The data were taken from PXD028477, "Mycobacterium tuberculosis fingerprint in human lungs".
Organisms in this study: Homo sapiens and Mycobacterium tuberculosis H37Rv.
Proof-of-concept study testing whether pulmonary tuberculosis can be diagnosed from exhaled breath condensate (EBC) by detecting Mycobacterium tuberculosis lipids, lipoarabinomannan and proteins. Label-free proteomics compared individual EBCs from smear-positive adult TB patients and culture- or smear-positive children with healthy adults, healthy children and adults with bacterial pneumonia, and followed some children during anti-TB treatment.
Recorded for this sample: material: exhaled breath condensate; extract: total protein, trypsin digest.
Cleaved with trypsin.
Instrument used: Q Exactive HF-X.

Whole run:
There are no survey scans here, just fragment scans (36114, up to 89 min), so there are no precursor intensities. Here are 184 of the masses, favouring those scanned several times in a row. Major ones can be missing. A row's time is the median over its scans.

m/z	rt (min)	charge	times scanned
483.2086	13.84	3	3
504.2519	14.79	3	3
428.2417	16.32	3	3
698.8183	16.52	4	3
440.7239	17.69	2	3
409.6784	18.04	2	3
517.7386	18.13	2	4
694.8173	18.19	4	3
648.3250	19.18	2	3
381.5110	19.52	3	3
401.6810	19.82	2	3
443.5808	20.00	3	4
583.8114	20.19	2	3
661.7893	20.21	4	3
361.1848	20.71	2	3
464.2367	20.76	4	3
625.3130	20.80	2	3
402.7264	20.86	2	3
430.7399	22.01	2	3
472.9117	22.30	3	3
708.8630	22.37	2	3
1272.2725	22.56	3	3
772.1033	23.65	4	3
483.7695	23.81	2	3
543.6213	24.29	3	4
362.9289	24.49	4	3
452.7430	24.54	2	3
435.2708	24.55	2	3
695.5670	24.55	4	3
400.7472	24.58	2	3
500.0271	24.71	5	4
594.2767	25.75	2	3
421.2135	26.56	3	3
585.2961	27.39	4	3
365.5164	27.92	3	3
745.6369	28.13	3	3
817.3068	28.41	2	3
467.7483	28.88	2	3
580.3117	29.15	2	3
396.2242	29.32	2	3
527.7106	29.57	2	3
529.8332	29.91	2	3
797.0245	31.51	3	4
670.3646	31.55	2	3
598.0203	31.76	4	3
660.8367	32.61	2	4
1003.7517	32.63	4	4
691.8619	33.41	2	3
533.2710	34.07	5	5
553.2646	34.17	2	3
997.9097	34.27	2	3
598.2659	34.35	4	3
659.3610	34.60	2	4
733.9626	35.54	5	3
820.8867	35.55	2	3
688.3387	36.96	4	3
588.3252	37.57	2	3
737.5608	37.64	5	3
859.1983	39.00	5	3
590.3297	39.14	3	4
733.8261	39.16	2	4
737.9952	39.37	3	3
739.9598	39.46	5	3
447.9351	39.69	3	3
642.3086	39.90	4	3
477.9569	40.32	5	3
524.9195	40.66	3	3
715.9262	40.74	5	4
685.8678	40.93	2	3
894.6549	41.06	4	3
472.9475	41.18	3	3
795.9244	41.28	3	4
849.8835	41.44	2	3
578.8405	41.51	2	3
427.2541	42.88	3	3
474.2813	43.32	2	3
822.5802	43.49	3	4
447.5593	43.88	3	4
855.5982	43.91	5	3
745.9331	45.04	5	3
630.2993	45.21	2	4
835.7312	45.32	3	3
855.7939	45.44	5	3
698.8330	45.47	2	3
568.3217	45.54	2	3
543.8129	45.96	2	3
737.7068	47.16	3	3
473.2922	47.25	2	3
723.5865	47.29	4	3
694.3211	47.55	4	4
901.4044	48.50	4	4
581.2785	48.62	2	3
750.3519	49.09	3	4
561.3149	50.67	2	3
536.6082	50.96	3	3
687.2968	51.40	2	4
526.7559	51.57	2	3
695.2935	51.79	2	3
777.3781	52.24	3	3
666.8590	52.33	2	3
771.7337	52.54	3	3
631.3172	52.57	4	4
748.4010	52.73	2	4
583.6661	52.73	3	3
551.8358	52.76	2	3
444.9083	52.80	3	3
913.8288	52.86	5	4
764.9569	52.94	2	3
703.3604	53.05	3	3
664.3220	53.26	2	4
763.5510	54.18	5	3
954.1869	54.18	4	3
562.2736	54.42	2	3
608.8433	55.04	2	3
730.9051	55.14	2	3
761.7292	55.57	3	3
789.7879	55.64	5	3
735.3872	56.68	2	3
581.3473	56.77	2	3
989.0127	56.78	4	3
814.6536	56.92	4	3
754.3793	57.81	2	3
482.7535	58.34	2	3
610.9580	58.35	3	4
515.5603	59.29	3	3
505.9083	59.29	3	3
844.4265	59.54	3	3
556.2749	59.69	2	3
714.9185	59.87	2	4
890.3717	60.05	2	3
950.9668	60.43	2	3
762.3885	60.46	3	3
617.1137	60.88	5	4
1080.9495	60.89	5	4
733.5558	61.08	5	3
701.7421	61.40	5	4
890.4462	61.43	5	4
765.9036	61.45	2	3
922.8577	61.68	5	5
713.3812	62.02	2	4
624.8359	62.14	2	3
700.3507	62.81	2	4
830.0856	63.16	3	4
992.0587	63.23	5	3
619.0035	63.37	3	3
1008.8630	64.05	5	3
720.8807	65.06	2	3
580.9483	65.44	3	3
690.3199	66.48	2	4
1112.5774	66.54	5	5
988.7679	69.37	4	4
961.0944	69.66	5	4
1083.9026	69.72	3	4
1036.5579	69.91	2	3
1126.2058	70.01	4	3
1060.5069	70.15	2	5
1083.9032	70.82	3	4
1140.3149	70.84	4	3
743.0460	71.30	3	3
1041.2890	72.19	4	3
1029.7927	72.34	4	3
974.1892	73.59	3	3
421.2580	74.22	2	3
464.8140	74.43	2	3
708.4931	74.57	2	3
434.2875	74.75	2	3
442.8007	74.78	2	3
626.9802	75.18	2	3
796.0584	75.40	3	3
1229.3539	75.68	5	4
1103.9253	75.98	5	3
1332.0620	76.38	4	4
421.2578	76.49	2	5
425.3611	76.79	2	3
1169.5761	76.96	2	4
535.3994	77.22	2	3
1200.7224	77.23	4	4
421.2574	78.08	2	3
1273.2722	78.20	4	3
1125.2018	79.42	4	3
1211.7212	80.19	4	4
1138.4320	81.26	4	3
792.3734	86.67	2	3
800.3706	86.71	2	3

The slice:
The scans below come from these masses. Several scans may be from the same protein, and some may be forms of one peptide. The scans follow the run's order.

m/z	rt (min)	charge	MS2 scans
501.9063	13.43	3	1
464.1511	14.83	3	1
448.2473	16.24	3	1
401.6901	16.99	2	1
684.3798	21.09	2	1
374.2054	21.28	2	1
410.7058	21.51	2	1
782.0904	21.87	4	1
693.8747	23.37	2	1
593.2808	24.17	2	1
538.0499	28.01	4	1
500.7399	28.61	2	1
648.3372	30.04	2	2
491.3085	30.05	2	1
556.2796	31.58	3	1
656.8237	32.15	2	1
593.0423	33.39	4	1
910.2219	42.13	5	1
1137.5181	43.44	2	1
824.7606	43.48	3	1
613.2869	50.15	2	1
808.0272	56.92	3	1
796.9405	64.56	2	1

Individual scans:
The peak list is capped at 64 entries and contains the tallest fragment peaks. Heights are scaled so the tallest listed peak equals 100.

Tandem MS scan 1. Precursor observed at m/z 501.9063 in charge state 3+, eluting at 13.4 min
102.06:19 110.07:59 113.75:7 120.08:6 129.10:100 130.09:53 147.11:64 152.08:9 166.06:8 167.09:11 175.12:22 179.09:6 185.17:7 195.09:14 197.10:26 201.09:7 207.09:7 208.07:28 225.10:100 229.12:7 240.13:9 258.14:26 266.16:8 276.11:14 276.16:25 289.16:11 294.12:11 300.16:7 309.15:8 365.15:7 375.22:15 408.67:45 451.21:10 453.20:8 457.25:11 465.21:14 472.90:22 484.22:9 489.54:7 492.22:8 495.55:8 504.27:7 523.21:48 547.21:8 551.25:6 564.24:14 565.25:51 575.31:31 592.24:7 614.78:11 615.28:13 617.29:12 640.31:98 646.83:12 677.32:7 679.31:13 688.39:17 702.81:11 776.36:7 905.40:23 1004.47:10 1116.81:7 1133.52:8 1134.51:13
Marked peaks: -
Suggested sequence: no reliable match

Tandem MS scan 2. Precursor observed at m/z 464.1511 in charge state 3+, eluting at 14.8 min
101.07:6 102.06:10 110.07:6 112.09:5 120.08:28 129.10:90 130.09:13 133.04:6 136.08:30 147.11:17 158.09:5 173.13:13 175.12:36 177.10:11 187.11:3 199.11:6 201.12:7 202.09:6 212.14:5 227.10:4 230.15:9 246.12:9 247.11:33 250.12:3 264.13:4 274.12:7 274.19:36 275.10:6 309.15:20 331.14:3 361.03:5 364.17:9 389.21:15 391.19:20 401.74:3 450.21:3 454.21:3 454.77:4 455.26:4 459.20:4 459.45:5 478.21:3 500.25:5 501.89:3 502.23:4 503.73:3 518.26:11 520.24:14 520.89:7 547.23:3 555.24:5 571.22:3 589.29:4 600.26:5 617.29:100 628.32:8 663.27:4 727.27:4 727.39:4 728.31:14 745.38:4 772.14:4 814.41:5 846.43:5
Marked peaks: -
Suggested sequence: unknown

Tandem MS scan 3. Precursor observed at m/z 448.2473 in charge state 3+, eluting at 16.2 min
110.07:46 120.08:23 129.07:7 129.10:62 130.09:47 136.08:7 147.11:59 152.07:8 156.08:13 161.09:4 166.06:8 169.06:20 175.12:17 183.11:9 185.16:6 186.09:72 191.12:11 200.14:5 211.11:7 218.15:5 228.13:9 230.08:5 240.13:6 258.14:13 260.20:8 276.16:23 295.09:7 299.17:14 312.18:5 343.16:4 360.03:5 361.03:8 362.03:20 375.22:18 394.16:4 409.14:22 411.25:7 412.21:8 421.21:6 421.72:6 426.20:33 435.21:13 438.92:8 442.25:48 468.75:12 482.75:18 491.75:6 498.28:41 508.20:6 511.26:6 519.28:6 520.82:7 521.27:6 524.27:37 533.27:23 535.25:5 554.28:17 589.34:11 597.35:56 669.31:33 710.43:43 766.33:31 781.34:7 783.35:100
Marked peaks: 129.10 [y1-H2O], 147.11 [y1], 442.25 [precursor-H2O^3+], 130.09 [y1-NH3], 110.07 [immonium H], 426.20 [b7-H2O^2+], 533.27 [b9-H2O^2+], 482.75 [b8-H2O^2+], 435.21 [b7^2+], 589.34 [y10^2+], 166.06 [b1], 260.20 [y2], 520.82 [y9^2+], 491.75 [b8^2+]
Suggested sequence: [+27.9949]-HHRPGQQITLK (85%) or other (15%)

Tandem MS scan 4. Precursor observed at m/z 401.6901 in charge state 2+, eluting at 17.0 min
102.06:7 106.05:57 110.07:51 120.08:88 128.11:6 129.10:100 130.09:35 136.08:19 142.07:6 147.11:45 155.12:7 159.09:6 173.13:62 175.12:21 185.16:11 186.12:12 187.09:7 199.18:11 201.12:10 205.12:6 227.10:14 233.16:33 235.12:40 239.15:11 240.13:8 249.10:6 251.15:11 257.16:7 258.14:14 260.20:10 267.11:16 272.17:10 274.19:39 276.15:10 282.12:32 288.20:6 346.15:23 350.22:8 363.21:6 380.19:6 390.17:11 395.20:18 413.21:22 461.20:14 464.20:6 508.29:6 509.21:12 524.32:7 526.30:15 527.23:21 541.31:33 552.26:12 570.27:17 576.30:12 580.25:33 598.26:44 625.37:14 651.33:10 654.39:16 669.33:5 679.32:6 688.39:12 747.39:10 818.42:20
Marked peaks: 106.05 [y1], 110.07 [immonium H], 598.26 [b5], 235.12 [b2], 580.25 [b5-H2O], 346.15 [b3-H2O], 527.23 [b4], 136.08 [immonium Y], 570.27 [a5], 461.20 [PEYA internal], 258.14 [y3-H2O], 509.21 [b4-H2O], 390.17 [PEY internal], 276.15 [y3], 102.06 [immonium E], 679.32 [b6-H2O], 205.12 [y2]
Suggested sequence: HPEYAVS (90%)

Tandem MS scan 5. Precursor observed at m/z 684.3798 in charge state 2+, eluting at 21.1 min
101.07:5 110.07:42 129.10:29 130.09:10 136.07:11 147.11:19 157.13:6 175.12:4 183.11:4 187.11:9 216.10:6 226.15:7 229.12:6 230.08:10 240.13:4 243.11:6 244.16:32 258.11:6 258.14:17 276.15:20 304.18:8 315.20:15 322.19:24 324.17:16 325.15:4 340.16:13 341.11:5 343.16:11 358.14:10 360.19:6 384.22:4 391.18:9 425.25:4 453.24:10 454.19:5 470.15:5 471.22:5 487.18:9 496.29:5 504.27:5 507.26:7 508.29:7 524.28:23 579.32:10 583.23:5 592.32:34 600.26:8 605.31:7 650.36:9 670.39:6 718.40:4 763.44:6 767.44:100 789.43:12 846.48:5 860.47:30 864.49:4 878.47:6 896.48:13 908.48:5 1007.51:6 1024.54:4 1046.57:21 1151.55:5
Marked peaks: 110.07 [immonium H], 592.32 [y10^2+], 860.47 [y8], 129.10 [y1-H2O], 322.19 [b3], 1046.57 [y9], 276.15 [y2], 147.11 [y1], 258.14 [y2-H2O], 324.17 [HK[+58.0055] internal], 789.43 [y7], 130.09 [y1-NH3], 579.32 [b5], 391.18 [y3], 650.36 [b6], 304.18 [b3-H2O], 508.29 [b4], 605.31 [y5], 229.12 [ID internal], 763.44 [b7], 157.13 [a2], 504.27 [y4], 846.48 [b8-H2O], 718.40 [y6], 864.49 [b8]
Suggested sequence: ALHK[+58.0055]AALTIDEK (75%) or other (25%)

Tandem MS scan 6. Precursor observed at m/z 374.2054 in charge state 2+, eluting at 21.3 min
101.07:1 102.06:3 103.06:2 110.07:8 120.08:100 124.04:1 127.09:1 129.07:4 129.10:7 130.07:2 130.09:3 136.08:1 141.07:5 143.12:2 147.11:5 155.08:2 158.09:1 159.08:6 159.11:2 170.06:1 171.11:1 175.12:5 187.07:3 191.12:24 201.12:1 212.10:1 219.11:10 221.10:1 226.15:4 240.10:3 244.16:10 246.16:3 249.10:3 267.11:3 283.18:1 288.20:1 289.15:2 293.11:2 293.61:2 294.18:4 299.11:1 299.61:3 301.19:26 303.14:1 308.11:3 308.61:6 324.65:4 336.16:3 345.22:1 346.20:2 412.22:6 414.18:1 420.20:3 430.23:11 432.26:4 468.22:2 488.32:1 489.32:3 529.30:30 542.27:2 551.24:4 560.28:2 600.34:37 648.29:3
Marked peaks: 120.08 [immonium F], 600.34 [y6], 529.30 [y5], 301.19 [y3], 191.12 [a2], 430.23 [y4], 219.11 [b2], 244.16 [y2], 129.10 [y1-H2O], 412.22 [y4-H2O], 159.08 [EG-CO internal], 147.11 [y1], 226.15 [y2-H2O], 187.07 [EG internal], 102.06 [immonium E], 130.09 [y1-NH3], 143.12 [AV-CO internal], 155.08 [GP internal], 171.11 [AV internal], 127.09 [GP-CO internal], 283.18 [y3-H2O]
Suggested sequence: FAVEGPK (99%)

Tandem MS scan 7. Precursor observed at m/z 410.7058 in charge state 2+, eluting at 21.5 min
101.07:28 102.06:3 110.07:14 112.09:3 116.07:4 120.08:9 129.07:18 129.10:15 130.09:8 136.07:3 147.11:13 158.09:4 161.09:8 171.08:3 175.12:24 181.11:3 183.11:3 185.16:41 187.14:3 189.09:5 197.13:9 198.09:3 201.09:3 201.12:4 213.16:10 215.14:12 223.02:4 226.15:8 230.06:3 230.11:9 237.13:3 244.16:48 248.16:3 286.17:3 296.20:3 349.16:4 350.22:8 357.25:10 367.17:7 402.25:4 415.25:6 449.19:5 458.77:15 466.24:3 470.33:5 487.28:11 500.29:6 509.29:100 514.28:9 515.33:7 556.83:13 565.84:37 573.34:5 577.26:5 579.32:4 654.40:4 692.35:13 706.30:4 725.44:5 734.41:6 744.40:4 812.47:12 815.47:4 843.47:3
Marked peaks: 244.16 [y2], 101.07 [a2], 129.07 [b2], 129.10 [y1-H2O], 147.11 [y1], 692.35 [y5], 357.25 [y3], 226.15 [y2-H2O], 130.09 [y1-NH3], 470.33 [y4], 449.19 [C[+119.0041]LL internal]
Suggested sequence: GAC[+119.0041]LLPK (90%)

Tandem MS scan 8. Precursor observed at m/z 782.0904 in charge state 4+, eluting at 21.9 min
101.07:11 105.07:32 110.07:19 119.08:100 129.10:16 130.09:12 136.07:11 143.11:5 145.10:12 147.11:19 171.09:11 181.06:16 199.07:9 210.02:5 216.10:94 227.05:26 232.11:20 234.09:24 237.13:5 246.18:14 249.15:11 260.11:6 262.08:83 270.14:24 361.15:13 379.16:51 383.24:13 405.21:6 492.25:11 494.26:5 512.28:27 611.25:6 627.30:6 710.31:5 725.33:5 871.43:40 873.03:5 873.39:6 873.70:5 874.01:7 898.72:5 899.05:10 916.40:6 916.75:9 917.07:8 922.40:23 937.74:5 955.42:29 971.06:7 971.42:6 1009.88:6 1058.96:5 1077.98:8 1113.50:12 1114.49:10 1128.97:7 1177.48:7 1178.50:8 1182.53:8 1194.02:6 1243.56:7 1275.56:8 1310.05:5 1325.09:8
Marked peaks: -
Suggested sequence: not identified

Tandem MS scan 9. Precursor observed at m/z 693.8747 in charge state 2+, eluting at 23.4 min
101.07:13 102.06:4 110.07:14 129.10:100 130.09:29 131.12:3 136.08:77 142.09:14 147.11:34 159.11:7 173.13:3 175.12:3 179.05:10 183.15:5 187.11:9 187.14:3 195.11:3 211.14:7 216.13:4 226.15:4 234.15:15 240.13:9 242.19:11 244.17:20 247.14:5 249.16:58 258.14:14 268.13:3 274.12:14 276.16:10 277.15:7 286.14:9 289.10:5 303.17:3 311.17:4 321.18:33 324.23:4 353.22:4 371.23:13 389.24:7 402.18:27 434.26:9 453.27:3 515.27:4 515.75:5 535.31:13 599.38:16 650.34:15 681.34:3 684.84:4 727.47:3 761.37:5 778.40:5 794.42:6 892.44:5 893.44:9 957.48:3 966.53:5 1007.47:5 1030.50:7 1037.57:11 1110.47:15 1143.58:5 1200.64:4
Marked peaks: 129.10 [y1-H2O], 136.08 [immonium Y], 147.11 [y1], 130.09 [y1-NH3], 244.17 [y2], 110.07 [immonium H], 1037.57 [y10], 893.44 [b8], 1030.50 [b9], 159.11 [a1], 1143.58 [b10], 966.53 [y9], 515.75 [b9^2+], 226.15 [y2-H2O], 1200.64 [y11]
Suggested sequence: K[+58.0055]YASSANLHLPK (75%) or other (25%)

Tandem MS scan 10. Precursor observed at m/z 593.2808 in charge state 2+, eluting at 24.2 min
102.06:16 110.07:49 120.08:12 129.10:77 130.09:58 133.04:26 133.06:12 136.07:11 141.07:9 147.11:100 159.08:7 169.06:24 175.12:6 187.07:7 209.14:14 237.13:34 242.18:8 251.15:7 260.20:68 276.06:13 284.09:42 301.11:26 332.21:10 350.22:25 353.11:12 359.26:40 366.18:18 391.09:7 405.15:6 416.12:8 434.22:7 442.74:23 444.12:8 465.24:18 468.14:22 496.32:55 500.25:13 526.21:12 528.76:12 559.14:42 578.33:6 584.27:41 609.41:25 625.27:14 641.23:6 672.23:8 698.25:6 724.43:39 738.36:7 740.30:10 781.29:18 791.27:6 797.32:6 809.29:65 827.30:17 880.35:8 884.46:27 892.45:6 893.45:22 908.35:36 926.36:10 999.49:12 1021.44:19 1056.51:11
Marked peaks: 147.11 [y1], 129.10 [y1-H2O], 260.20 [y2], 809.29 [b7-H2O], 130.09 [y1-NH3], 496.32 [y4], 110.07 [immonium H], 559.14 [b5-H2O], 284.09 [b3-H2O], 584.27 [precursor-H2O^2+], 359.26 [y3], 724.43 [y6], 908.35 [b8-H2O], 237.13 [HV internal], 884.46 [y7], 133.04 [immonium C(cam)], 609.41 [y5], 350.22 [IHV internal], 169.06 [b2-H2O], 442.74 [y7^2+], 1021.44 [b9-H2O], 465.24 [DIHV internal], 366.18 [DIH internal], 827.30 [b7], 102.06 [a1], 209.14 [HV-CO internal], 500.25 [y8^2+], 276.06 [DC[+57.0215] internal], 999.49 [y8], 528.76 [y9^2+], 526.21 [C[+57.0215]DIH internal], 1056.51 [y9], 926.36 [b8], 444.12 [b4-H2O], 242.18 [y2-H2O], 672.23 [b6-H2O], 251.15 [IH internal], 187.07 [b2], 391.09 [DC[+57.0215]D internal], 434.22 [y7-NH3^2+], 159.08 [a2], 405.15 [b7-H2O^2+]
Suggested sequence: EGDC[+57.0215]DIHVLK (99%)

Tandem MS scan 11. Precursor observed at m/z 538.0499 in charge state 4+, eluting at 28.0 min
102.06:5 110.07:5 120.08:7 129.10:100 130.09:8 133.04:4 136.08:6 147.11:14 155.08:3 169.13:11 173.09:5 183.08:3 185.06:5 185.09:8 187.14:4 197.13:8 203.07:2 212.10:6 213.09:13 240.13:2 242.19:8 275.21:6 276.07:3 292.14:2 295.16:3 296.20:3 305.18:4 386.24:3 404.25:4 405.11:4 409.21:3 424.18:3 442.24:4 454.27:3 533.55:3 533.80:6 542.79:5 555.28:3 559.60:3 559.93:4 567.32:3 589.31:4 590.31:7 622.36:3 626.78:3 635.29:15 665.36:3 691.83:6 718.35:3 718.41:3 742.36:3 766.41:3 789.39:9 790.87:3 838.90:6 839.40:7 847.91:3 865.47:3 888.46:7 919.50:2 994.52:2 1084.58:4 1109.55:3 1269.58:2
Marked peaks: 129.10 [y1-H2O], 147.11 [y1], 789.39 [y7], 130.09 [y1-NH3], 888.46 [y8], 120.08 [immonium F], 533.80 [precursor-NH3^4+], 102.06 [a1], 542.79 [y10^2+], 110.07 [immonium H], 173.09 [a2], 1084.58 [y10], 589.31 [y5], 442.24 [y4], 305.18 [y3], 567.32 [PNNLK internal], 454.27 [b13^3+], 718.35 [y6], 622.36 [b12-H2O^2+], 533.55 [precursor-H2O^4+], 183.08 [b2-H2O], 295.16 [y5^2+], 296.20 [PVV internal], 919.50 [b9-H2O]
Suggested sequence: EAGLKPNNLKPVVAEFHGTK (90%)

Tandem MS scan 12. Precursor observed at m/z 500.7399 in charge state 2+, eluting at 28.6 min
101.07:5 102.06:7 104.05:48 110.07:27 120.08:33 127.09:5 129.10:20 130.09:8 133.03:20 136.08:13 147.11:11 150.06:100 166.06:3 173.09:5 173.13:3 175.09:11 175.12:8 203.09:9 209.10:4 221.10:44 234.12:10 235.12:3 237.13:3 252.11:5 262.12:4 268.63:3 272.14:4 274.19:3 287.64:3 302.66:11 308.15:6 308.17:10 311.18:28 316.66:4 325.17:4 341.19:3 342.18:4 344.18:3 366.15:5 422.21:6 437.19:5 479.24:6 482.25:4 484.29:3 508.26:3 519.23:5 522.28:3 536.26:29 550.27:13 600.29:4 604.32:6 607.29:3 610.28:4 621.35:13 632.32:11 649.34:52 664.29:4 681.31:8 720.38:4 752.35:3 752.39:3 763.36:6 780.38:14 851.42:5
Marked peaks: -
Suggested sequence: unidentified

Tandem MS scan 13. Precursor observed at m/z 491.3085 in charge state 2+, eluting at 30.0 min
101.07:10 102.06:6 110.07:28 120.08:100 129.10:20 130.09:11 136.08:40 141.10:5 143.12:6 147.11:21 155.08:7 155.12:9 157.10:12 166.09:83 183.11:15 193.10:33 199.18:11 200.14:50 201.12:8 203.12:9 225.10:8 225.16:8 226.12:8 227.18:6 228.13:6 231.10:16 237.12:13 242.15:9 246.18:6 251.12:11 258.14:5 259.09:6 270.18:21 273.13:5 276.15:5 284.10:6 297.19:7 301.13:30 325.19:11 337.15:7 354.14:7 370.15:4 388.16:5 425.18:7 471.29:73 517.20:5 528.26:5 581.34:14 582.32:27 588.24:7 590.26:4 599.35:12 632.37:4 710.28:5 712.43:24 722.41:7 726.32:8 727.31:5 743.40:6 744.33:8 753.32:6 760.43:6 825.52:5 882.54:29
Marked peaks: 471.29 [y5], 882.54 [y9], 582.32 [y6-NH3], 712.43 [y7], 147.11 [y1], 270.18 [b3], 129.10 [a2], 599.35 [y6], 157.10 [b2], 325.19 [PGAV internal], 130.09 [y1-NH3], 101.07 [immonium Q], 226.12 [PGA internal], 228.13 [GAV internal], 246.18 [y2], 825.52 [y8]
Suggested sequence: VGLIQPGAVK (99%)

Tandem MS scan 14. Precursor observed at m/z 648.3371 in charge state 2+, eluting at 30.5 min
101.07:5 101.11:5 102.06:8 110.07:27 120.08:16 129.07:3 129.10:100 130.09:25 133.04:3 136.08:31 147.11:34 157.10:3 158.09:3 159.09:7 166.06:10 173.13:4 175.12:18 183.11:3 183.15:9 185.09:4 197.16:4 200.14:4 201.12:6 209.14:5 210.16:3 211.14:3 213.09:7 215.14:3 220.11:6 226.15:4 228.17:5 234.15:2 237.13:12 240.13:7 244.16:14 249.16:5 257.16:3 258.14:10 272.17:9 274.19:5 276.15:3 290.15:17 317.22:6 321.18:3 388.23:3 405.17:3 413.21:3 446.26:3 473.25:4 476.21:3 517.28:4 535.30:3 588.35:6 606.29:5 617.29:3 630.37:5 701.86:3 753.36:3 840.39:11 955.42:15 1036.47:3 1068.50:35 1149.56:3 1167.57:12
Marked peaks: 129.10 [y1-H2O], 1068.50 [y9], 147.11 [y1], 130.09 [y1-NH3], 120.08 [immonium F], 955.42 [y8], 1167.57 [y10], 840.39 [y7], 102.06 [immonium E], 317.22 [y3], 101.11 [a1], 606.29 [y5], 228.17 [b2], 211.14 [b2-NH3], 446.26 [y4], 1149.56 [b10], 133.04 [immonium C(cam)], 753.36 [y6], 210.16 [b2-H2O], 1036.47 [b9]
Suggested sequence: KVLDSFC[+57.0215]EGLK (99%)

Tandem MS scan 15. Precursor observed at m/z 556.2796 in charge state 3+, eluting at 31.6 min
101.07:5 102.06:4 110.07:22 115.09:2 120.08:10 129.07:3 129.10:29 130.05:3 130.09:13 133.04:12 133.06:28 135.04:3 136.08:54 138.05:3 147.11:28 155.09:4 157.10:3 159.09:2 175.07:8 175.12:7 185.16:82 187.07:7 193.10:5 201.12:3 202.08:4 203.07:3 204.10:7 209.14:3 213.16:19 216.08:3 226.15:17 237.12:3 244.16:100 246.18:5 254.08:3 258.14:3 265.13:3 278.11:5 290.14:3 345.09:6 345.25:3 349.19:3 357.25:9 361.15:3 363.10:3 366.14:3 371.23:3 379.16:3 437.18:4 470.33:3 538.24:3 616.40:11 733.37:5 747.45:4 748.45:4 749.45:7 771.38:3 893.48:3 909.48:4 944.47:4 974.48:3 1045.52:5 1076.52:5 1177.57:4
Marked peaks: -
Suggested sequence: unidentified

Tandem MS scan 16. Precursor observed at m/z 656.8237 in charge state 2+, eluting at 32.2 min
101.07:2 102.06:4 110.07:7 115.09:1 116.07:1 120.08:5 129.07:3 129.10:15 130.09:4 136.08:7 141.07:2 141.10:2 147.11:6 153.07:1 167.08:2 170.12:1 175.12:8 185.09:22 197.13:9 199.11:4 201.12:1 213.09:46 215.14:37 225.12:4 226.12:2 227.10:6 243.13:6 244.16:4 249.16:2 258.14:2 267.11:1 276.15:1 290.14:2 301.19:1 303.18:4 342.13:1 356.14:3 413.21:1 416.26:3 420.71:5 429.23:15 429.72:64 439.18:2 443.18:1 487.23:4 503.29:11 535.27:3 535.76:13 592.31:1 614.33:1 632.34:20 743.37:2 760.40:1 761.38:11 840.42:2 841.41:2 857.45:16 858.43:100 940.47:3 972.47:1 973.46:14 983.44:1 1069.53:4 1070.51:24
Marked peaks: 858.43 [y7], 429.72 [y7^2+], 213.09 [PD internal], 215.14 [a2], 1070.51 [y9], 185.09 [PD-CO internal], 632.34 [y5], 973.46 [y8], 535.76 [y9^2+], 503.29 [y4], 761.38 [y6], 175.12 [y1], 227.10 [PQ[+0.9840] internal], 243.13 [b2], 420.71 [y7-H2O^2+], 487.23 [y8^2+], 102.06 [a1], 225.12 [b2-H2O], 199.11 [PQ[+0.9840]-CO internal], 303.18 [y2], 356.14 [PQ[+0.9840]E internal], 416.26 [y3], 101.07 [immonium Q], 841.41 [y7-NH3], 743.37 [y6-H2O], 840.42 [y7-H2O], 439.18 [PDPQ[+0.9840] internal], 592.31 [y10^2+], 201.12 [SI internal], 614.33 [y5-H2O], 342.13 [DPQ[+0.9840] internal], 443.18 [PQ[+0.9840]ES internal]
Suggested sequence: ELPDPQ[+0.9840]ESIQR (98%)

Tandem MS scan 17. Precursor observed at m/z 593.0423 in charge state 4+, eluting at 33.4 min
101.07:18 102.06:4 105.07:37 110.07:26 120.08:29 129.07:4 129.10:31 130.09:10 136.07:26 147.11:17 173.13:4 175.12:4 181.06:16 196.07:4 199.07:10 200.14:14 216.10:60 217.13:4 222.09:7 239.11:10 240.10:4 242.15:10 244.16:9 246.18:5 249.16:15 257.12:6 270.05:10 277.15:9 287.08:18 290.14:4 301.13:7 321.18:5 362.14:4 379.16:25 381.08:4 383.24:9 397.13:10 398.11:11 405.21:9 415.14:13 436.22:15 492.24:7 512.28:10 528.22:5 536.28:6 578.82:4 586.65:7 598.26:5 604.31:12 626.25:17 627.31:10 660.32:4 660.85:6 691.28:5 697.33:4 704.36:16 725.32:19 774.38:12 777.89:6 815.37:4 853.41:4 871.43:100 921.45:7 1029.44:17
Marked peaks: 129.10 [y1-H2O], 120.08 [immonium F], 110.07 [immonium H], 136.07 [immonium Y], 147.11 [y1], 704.36 [y12^2+], 200.14 [a2], 604.31 [y10^2+], 130.09 [y1-NH3], 921.45 [y16^2+], 777.89 [y13^2+], 660.85 [y11^2+], 598.26 [b5-NH3], 102.06 [immonium E], 660.32 [y17^3+], 815.37 [b7]
Suggested sequence: NLYHSEAFSINFRDAEEAKK (90%)

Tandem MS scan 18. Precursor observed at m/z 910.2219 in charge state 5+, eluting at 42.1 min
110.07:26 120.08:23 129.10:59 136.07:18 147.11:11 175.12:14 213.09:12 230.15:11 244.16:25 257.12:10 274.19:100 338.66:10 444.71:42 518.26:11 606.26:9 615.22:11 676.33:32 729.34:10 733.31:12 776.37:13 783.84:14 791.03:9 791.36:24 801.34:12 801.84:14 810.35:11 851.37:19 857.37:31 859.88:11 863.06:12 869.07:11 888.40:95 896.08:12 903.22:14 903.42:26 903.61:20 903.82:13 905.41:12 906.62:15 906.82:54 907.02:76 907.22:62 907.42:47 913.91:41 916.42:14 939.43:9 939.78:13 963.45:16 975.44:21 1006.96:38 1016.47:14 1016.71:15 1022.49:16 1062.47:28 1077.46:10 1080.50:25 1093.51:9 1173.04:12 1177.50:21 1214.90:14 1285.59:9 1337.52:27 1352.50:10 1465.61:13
Marked peaks: 274.19 [y2], 888.40 [y8], 907.02 [precursor-NH3^5+ isotope], 907.22 [precursor-NH3^5+ 2nd isotope], 906.82 [precursor-NH3^5+], 907.42 [b16-H2O^2+], 444.71 [y8^2+], 913.91 [y16^2+], 1006.96 [y18^2+], 676.33 [y6], 857.37 [y15^2+], 1062.47 [y10], 1337.52 [y12], 110.07 [immonium H], 1080.50 [y19^2+], 791.36 [y7], 120.08 [immonium F], 1177.50 [y11], 975.44 [y9], 851.37 [b15-NH3^2+], 963.45 [y17^2+], 1022.49 [y27^3+], 906.62 [precursor-H2O^5+], 801.84 [b14-NH3^2+], 916.42 [b16^2+], 175.12 [y1], 783.84 [y14^2+], 776.37 [b7-NH3], 905.41 [b8-NH3], 733.31 [y13^2+], 801.34 [b14-H2O^2+], 213.09 [PD internal], 1173.04 [y21^2+], 859.88 [b15^2+], 810.35 [b14^2+], 230.15 [TK internal], 615.22 [PDSAED internal], 518.26 [y4], 338.66 [y6^2+], 1077.46 [b10-NH3], 257.12 [b2], 1093.51 [b19-NH3^2+], 606.26 [b5-NH3]
Suggested sequence: QQTQHAVEGDC[+57.0215]DIHVLKQDGQFSVLFTKC[+57.0215]DSSPDSAEDVR (99%)

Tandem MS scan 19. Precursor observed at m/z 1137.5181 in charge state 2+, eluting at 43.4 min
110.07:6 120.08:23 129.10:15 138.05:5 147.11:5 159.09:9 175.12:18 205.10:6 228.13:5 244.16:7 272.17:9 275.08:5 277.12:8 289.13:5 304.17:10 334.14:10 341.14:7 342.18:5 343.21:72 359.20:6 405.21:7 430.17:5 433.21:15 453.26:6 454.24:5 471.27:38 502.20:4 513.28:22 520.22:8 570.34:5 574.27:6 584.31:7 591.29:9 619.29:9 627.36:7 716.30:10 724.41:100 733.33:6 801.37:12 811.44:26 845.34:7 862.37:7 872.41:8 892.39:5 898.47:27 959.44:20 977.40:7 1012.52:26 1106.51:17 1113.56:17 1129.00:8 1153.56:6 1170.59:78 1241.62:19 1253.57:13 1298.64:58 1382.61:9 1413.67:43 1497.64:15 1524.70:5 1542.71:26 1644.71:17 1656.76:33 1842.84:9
Marked peaks: 120.08 [immonium F], 513.28 [y5], 959.44 [y10], 175.12 [y1], 1644.71 [y15], 1106.51 [y11], 1497.64 [y14], 1253.57 [y12], 801.37 [y8], 1382.61 [y13], 272.17 [y2], 1129.00 [precursor-NH3^2+], 872.41 [y9], 584.31 [y6], 359.20 [y3], 228.13 [b2], 342.18 [b3], 892.39 [b7], 502.20 [b4]
Suggested sequence: INNC[+57.0215]KFDEFFSAGC[+57.0215]APGSPR (90%)

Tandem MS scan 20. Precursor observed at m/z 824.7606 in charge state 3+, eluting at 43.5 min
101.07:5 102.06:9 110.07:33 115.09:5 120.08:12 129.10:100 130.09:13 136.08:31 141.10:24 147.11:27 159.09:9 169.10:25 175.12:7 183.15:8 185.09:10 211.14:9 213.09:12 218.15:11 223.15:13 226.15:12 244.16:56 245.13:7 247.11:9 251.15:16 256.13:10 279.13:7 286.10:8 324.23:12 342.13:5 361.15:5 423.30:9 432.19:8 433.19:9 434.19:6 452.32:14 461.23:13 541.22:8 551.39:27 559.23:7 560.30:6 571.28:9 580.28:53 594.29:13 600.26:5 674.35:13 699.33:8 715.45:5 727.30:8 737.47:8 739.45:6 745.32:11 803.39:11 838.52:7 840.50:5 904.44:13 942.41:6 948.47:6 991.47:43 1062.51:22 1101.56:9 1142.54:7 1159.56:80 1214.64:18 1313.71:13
Marked peaks: 129.10 [y1-H2O], 1159.56 [y11], 580.28 [y11^2+], 991.47 [y9], 147.11 [y1], 169.10 [PA internal], 141.10 [PA-CO internal], 1062.51 [y10], 1214.64 [b11], 452.32 [KPLL internal], 130.09 [y1-NH3], 904.44 [y8], 674.35 [y6], 1313.71 [b12], 461.23 [y4], 226.15 [KP internal], 324.23 [PLL internal], 218.15 [y2], 745.32 [b7-H2O], 803.39 [y7], 256.13 [PAS internal], 423.30 [PLLV internal], 571.28 [y11-H2O^2+], 1101.56 [b10], 159.09 [immonium W], 211.14 [PL internal], 102.06 [immonium E], 286.10 [b3-H2O], 183.15 [PL-CO internal], 559.23 [b6-H2O], 1142.54 [y11-NH3], 948.47 [b18-NH3^2+], 560.30 [y5], 600.26 [PASTEN internal]
Suggested sequence: SSEATTWKPLLVPASTENVNEAK (99%)

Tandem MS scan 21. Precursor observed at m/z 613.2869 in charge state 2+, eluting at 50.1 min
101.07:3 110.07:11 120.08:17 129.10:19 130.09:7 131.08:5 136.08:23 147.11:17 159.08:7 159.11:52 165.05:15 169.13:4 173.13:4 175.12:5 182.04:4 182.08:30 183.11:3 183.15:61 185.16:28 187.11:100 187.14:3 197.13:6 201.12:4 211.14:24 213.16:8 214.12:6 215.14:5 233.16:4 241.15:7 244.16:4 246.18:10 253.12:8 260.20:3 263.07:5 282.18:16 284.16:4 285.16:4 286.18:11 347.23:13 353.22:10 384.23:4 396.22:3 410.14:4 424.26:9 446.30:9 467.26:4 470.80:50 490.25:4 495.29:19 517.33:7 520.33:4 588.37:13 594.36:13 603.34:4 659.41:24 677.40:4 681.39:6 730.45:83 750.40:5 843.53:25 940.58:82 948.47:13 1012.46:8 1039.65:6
Marked peaks: -
Suggested sequence: unknown

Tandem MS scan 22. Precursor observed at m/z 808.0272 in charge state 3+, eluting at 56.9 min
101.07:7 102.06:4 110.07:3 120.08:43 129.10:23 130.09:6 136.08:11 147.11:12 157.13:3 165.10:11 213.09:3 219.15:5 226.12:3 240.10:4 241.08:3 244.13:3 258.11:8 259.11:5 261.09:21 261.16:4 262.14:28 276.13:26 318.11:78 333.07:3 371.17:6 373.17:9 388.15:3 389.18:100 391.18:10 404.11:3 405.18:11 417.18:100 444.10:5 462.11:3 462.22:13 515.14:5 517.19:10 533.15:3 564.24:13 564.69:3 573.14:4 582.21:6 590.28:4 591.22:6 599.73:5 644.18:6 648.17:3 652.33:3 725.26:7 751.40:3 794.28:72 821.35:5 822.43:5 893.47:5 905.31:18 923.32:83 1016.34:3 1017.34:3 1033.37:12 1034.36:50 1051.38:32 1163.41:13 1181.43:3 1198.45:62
Marked peaks: 129.10 [y1-H2O], 147.11 [y1], 136.08 [immonium Y], 101.07 [immonium Q], 130.09 [y1-NH3], 822.43 [y7], 893.47 [y8], 261.16 [y2], 102.06 [a1], 1017.34 [b9], 652.33 [y5], 751.40 [y6], 244.13 [y2-NH3]
Suggested sequence: EP[+15.9949]AC[+57.0215]DDPDTEQAALAAVDYINK (20%) or EPAC[+57.0215]DDP[+15.9949]DTEQAALAAVDYINK (15%) or other (65%)
The fragments leave the site open.

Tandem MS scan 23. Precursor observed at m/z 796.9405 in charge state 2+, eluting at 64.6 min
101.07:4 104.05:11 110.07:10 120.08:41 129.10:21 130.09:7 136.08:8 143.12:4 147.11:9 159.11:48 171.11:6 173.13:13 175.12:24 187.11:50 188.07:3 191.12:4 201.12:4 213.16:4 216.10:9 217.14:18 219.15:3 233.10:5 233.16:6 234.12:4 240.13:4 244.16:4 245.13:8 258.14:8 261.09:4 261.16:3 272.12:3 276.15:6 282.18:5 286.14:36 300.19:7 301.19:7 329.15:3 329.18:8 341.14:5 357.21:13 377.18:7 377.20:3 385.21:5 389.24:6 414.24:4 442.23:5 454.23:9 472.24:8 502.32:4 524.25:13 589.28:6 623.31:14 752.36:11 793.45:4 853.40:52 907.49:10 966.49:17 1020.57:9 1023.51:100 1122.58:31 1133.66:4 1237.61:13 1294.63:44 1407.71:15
Marked peaks: 120.08 [immonium F], 129.10 [y1-H2O], 217.14 [a2], 104.05 [immonium M], 907.49 [y8], 147.11 [y1], 1020.57 [y9], 258.14 [y2-H2O], 245.13 [b2], 130.09 [y1-NH3], 276.15 [y2], 389.24 [y3], 793.45 [y7], 502.32 [y4], 1133.66 [y10]
Suggested sequence: MLTNLINSGFILEK (99%)
From: Glutamine synthetase (glnA1, P9WN39, Mycobacterium tuberculosis)
Looks chimeric with: SVLGDVGITEVFSDR [z=2] - 175.12 [y1], 187.11 [b2], 300.19 [b3], 357.21 [b4], 377.18 [y3], 472.24 [b5], 524.25 [y4], 623.31 [y5], 752.36 [y6], 853.40 [y7], 966.49 [y8], 1023.51 [y9], 1122.58 [y10], 1237.61 [y11], 1294.63 [y12], 1407.71 [y13]

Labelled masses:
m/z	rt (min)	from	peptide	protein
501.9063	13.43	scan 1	not assigned	-
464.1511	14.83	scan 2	not assigned	-
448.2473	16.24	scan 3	[+27.9949]-HHRPGQQITLK	-
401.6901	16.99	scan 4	HPEYAVS	-
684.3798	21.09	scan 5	ALHK[+58.0055]AALTIDEK (uncertain)	-
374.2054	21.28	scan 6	FAVEGPK	-
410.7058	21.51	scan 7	GAC[+119.0041]LLPK	-
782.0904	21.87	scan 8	not assigned	-
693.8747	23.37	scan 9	K[+58.0055]YASSANLHLPK (uncertain)	-
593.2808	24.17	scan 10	EGDC[+57.0215]DIHVLK	-
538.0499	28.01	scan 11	EAGLKPNNLKPVVAEFHGTK	-
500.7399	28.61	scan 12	not assigned	-
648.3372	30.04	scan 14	KVLDSFC[+57.0215]EGLK	-
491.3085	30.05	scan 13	VGLIQPGAVK	-
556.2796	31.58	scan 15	not assigned	-
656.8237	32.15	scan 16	ELPDPQ[+0.9840]ESIQR	-
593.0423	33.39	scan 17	NLYHSEAFSINFRDAEEAKK	-
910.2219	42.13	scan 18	QQTQHAVEGDC[+57.0215]DIHVLKQDGQFSVLFTKC[+57.0215]DSSPDSAEDVR	-
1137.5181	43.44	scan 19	INNC[+57.0215]KFDEFFSAGC[+57.0215]APGSPR	-
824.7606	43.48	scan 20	SSEATTWKPLLVPASTENVNEAK	-
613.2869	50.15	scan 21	not assigned	-
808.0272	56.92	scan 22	EP[+15.9949]AC[+57.0215]DDPDTEQAALAAVDYINK (only a guess)	-
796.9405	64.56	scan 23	MLTNLINSGFILEK	glnA1